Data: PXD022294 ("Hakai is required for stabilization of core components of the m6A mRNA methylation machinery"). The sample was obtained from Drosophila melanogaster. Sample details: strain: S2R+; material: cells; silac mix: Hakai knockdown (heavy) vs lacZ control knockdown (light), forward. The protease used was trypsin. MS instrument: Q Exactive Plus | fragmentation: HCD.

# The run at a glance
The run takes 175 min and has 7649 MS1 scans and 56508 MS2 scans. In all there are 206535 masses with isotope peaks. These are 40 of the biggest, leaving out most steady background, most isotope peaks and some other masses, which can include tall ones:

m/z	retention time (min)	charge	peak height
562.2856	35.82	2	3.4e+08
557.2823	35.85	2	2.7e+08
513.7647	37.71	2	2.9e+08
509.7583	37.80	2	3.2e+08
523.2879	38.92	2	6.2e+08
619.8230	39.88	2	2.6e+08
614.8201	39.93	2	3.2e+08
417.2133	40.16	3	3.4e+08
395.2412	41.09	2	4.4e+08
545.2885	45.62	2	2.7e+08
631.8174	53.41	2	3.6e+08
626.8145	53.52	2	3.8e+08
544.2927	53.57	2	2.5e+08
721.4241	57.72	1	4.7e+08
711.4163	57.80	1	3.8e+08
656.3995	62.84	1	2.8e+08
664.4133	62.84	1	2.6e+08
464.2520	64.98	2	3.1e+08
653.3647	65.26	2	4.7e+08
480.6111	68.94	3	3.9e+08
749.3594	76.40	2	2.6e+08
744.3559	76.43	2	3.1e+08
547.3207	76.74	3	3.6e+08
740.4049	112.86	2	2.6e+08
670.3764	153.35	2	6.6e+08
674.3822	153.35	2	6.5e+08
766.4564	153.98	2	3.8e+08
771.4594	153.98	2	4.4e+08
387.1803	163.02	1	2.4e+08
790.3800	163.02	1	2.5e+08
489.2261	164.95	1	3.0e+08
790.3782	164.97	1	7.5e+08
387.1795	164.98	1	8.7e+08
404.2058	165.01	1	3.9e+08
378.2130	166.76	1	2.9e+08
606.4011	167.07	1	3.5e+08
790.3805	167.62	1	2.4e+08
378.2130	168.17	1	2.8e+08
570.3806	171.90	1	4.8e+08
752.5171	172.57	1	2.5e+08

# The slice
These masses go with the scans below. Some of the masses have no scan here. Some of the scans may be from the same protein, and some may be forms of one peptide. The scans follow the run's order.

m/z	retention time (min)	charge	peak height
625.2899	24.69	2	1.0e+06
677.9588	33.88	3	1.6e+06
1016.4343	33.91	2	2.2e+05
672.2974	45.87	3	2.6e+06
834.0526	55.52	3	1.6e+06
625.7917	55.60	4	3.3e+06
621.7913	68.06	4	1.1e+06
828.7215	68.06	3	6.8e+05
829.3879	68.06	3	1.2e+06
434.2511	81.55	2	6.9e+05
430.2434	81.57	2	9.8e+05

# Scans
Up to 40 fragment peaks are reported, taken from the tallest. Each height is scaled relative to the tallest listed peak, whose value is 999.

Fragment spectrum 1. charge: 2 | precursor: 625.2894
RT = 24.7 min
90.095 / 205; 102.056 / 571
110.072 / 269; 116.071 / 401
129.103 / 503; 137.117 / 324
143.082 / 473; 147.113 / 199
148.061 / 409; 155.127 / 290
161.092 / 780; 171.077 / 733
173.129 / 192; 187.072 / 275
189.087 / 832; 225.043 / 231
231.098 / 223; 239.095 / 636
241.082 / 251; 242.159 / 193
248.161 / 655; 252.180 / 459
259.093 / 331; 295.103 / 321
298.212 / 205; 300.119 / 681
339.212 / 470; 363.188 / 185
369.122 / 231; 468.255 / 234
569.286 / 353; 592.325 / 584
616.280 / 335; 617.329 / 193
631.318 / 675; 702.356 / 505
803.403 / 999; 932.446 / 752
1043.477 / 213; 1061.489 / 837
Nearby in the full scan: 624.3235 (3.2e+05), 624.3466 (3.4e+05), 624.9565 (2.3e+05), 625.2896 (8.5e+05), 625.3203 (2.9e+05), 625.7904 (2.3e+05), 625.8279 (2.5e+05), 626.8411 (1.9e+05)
Annotated peaks:
155.13: y1 +K(+8)
252.18: y2 +P
339.21: y3 +S
468.26: y4 +E
631.32: y5 +Y
702.36: y6 +A
803.40: y7 +T
932.45: y8 +E
1061.49: y9 +E
189.09: b2 +ST
137.12: y1-H2O
1043.48: y9-H2O
171.08: b2-H2O
300.12: b3-H2O
161.09: a2
616.28: parent-H2O²⁺
231.10: int TE
241.08: int EE-H2O
259.09: int EE
102.06: Imm-E
Call: STEETAYESPK(+8)
How sure: confident
Protein: Titin (clone 1.14, B7Z0I8)

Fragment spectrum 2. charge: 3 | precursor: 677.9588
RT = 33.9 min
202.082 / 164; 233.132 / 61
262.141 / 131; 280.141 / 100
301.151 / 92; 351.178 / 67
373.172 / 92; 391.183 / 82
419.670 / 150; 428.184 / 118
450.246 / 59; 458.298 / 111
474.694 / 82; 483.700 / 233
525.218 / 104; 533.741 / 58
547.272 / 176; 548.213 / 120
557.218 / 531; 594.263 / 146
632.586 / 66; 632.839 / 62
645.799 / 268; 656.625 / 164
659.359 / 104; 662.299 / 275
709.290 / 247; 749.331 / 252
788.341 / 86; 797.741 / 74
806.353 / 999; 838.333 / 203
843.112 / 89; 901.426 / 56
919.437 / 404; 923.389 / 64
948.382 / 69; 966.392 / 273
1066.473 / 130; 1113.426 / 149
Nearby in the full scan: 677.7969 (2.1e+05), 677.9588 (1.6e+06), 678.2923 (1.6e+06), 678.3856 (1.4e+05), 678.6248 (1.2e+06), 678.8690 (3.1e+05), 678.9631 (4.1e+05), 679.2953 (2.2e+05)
Annotated peaks:
262.14: y2 +DK
391.18: y3 +E
547.27: y5 +GV
662.30: y6 +N(deam)
749.33: y7 +S
806.35: y8 +G
919.44: y9 +L
1066.47: y10 +M(ox)
533.74: y10²⁺
280.14: b3 +AAH
351.18: b4 +A
594.26: b7 +DGA
709.29: b8 +D
838.33: b9 +E
419.67: b9²⁺
966.39: b10 +Q
483.70: b10²⁺
1113.43: b11 +M(ox)
557.22: b11²⁺
373.17: y3-H2O
788.34: y8-H2O
901.43: y9-H2O
948.38: b10-H2O
474.69: b10-H2O²⁺
548.21: b11-H2O²⁺
656.63: parent-CH4SO³⁺
Call: AAHADGADEQM(ox)LGSN(deam)GVEDK
How sure: confident
Protein: alpha-glucosidase (CD98hc, A0A0B4KGE4)

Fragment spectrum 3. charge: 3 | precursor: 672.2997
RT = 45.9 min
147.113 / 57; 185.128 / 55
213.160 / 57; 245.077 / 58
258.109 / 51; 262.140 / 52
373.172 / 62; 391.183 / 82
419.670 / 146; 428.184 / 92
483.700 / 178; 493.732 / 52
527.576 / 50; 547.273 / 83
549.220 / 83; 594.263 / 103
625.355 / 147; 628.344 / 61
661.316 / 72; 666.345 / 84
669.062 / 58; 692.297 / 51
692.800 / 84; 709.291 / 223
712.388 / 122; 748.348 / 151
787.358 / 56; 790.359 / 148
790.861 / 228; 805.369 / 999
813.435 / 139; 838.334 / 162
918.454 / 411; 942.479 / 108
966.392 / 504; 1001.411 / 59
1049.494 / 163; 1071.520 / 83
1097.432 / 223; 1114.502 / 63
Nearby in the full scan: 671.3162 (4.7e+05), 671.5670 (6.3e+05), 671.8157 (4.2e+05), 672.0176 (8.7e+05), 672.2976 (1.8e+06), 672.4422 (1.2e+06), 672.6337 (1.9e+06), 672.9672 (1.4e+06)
Against scan 2, the neutral mass is about 16.98 Da lighter. Recurring here: that scan's b8, b9, b9²⁺, b10, b10²⁺, y2, y3 and y5. Moved by the same mass: that scan's y10 to 1049.49.
Annotated peaks:
147.11: y1 +K
262.14: y2 +D
391.18: y3 +E
547.27: y5 +GV
661.32: y6 +N
748.35: y7 +S
805.37: y8 +G
918.45: y9 +L
1049.49: y10 +M
594.26: b7
709.29: b8 +D
838.33: b9 +E
419.67: b9²⁺
966.39: b10 +Q
483.70: b10²⁺
1097.43: b11 +M
549.22: b11²⁺
373.17: y3-H2O
787.36: y8-H2O
245.08: int DE
258.11: int EQ
Call: AAHADGADEQMLGSNGVEDK
How sure: confident
Protein: alpha-glucosidase (CD98hc, A0A0B4KGE4)

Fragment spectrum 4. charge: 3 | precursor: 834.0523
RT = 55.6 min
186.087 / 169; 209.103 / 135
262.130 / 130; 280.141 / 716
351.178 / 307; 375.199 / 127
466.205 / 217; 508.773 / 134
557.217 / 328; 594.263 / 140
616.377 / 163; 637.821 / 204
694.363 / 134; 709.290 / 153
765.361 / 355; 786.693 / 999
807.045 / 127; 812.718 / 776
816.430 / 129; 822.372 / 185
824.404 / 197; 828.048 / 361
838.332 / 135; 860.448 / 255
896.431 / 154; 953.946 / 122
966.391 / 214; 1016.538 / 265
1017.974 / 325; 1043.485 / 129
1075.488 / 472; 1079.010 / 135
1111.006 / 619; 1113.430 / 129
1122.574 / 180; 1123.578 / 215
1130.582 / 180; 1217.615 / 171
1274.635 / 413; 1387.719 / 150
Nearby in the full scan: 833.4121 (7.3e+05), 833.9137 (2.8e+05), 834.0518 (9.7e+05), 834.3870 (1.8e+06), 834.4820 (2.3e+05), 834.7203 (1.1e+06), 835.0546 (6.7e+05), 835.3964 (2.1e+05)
Against scan 2, the neutral mass is about 468.28 Da heavier. The peaks in common include that scan's b3, b4, b7, b8, b9, b10, b11 and b11²⁺. Moved by the same mass: scan 2's y6 to 1130.58 (y10 here), y7 to 1217.62 (y11 here), y8 to 1274.64 (y12 here), y9 to 1387.72 (y13 here).
Annotated peaks:
375.20: y3 +AER
616.38: y5 +KL
860.45: y7 +ED
1016.54: y9 +GV
508.77: y9²⁺
1130.58: y10 +N
1217.62: y11 +S
1274.64: y12 +G
637.82: y12²⁺
1387.72: y13 +L
694.36: y13²⁺
896.43: y16²⁺ +EQM(ox)
953.95: y17²⁺ +D
1017.97: y19²⁺ +GA
1075.49: y20²⁺ +D
1111.01: y21²⁺ +A
786.69: y22³⁺ +H
280.14: b3 +AAH
351.18: b4 +A
466.21: b5 +D
594.26: b7 +GA
709.29: b8 +D
838.33: b9 +E
966.39: b10 +Q
1113.43: b11 +M(ox)
557.22: b11²⁺
1043.49: y20-CH4SO²⁺
1079.01: y21-CH4SO²⁺
262.13: b3-H2O
812.72: parent-CH4SO³⁺
828.05: parent-H2O³⁺
209.10: int AH
Call: AAHADGADEQM(ox)LGSNGVEDKLAER
How sure: confident
Protein: alpha-glucosidase (CD98hc, A0A0B4KGE4)

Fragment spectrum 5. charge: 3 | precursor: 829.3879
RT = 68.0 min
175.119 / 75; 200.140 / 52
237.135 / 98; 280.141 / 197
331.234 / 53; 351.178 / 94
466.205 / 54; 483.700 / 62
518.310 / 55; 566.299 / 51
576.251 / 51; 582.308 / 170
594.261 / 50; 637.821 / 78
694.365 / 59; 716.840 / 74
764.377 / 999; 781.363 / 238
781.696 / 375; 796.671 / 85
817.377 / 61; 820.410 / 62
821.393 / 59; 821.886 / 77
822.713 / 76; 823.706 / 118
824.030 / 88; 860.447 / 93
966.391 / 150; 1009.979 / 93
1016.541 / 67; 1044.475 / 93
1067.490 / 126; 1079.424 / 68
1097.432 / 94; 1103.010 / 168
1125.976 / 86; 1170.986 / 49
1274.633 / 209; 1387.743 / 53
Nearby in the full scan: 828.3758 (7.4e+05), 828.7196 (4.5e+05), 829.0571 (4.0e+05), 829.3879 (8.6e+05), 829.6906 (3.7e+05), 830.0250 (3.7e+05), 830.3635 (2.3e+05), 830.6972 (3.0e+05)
Annotated peaks:
175.12: y1 +R
860.45: y7
1016.54: y9 +GV
1274.63: y12 +GSN
637.82: y12²⁺
694.37: y13²⁺ +L
1009.98: y19²⁺
1067.49: y20²⁺ +D
1103.01: y21²⁺ +A
781.36: y22³⁺ +H
280.14: b3 +AAH
351.18: b4 +A
466.21: b5 +D
594.26: b7 +GA
966.39: b10 +DEQ
483.70: b10²⁺
1097.43: b11 +M
576.25: b7-H2O
1079.42: b11-H2O
822.71: parent-H2O³⁺
781.70: y22³⁺ 13C
Call: AAHADGADEQMLGSNGVEDKLAER as its M+2 isotope
How sure: fairly confident
Protein: alpha-glucosidase (CD98hc, A0A0B4KGE4)

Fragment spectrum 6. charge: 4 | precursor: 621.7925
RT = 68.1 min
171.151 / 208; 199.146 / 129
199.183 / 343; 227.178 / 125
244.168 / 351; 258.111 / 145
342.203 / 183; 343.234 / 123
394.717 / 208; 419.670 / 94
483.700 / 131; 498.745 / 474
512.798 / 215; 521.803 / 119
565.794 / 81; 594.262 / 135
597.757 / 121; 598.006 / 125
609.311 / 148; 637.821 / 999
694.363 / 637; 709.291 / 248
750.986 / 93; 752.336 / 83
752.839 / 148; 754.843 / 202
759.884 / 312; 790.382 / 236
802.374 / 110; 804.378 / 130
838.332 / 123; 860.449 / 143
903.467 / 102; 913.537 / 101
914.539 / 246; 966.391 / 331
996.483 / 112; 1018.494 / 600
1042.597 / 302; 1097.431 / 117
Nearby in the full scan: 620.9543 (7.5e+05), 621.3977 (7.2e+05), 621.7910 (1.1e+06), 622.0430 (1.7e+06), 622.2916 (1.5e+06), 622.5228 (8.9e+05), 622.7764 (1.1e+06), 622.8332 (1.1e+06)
Relative to scan 4, this peptide measures about 15.99 Da lighter. The peaks in common include that scan's b7, b8, b9, b10, y7, y12²⁺ and y13²⁺. Moved by the same mass: scan 4's b11 to 1097.43.
Annotated peaks:
860.45: y7
565.79: y10²⁺ +NGV
609.31: y11²⁺ +S
637.82: y12²⁺ +G
694.36: y13²⁺ +L
759.88: y14²⁺ +M
594.26: b7
709.29: b8 +D
838.33: b9 +E
419.67: b9²⁺
966.39: b10 +Q
483.70: b10²⁺
1097.43: b11 +M
Call: AAHADGADEQMLGSNGVEDKLAER
How sure: fairly confident
Protein: alpha-glucosidase (CD98hc, A0A0B4KGE4)

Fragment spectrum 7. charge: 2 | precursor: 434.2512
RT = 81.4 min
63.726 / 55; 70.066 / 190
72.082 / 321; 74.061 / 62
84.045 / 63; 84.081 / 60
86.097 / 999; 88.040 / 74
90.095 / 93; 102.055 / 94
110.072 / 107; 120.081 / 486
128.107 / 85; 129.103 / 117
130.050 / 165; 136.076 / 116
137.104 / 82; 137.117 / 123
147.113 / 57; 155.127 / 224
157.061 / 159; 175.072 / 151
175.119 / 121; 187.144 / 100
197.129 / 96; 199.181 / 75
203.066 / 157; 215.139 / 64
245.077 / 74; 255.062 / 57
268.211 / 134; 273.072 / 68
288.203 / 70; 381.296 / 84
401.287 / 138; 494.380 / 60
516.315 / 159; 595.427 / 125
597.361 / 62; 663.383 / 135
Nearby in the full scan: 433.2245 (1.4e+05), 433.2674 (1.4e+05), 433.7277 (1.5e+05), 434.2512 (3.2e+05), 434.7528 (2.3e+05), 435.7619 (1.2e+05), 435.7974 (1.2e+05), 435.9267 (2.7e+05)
Annotated peaks:
155.13: y1 +K(+8)
268.21: y2 +L
381.30: y3 +L
137.12: y1-H2O
102.06: a1
215.14: a2
84.05: Imm-E-H2O
86.10: Imm-L/I
88.04: Imm-D
Call: EIEDLLK(+8)
How sure: doubtful
Runners-up: ELEDLIK(+8) (doubtful)
These differ only by I and L, which have the same mass.
Protein: Paramyosin, short form (Prm, P35416), if the peptide is right

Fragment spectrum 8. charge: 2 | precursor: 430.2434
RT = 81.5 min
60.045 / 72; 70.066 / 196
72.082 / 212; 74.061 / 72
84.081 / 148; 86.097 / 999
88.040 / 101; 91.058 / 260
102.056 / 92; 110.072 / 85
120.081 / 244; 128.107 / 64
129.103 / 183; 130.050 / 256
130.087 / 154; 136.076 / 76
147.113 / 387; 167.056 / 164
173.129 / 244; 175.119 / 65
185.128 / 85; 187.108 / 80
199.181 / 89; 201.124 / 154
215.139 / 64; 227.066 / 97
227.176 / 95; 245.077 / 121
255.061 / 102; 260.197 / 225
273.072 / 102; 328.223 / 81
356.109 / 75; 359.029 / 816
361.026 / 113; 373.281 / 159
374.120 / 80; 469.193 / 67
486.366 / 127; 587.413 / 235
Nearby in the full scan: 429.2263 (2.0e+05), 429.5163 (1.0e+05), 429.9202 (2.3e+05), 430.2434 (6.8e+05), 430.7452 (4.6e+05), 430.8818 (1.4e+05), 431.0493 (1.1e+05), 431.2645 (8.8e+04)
Annotated peaks:
147.11: y1 +K
260.20: y2 +L
373.28: y3 +L
129.10: y1-H2O
130.09: y1-NH3
469.19: b4-H2O
102.06: a1
215.14: a2
84.08: Imm-K-NH3
86.10: Imm-L/I
88.04: Imm-D
Call: EIEDLLK
How sure: doubtful
Runners-up: ELEDLIK (doubtful)
These differ only by I and L, which have the same mass.
Protein: Paramyosin, short form (Prm, P35416), if the peptide is right

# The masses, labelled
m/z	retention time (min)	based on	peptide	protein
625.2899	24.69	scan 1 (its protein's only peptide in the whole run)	STEETAYESPK(+8)	clone 1.14 (rests on one peptide)
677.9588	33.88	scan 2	AAHADGADEQM(ox)LGSN(deam)GVEDK	CD98hc
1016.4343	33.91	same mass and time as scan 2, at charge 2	AAHADGADEQM(ox)LGSN(deam)GVEDK	CD98hc
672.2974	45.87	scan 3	AAHADGADEQMLGSNGVEDK	CD98hc
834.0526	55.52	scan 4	AAHADGADEQM(ox)LGSNGVEDKLAER	CD98hc
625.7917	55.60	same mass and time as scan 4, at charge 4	AAHADGADEQM(ox)LGSNGVEDKLAER	CD98hc
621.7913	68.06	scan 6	AAHADGADEQMLGSNGVEDKLAER	CD98hc
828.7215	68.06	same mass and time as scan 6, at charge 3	AAHADGADEQMLGSNGVEDKLAER	CD98hc
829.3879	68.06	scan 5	AAHADGADEQMLGSNGVEDKLAER as its M+2 isotope	CD98hc
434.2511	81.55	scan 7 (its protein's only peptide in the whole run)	EIEDLLK(+8) (only a guess)	Prm, if the peptide is right (rests on one peptide)
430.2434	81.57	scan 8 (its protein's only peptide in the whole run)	EIEDLLK (only a guess)	Prm, if the peptide is right (rests on one peptide)

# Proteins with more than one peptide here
- Scans 2, 3, 4, 5 and 6: 2 peptides of alpha-glucosidase (CD98hc, A0A0B4KGE4). These scans cover residues 71-94 of its 629 residues.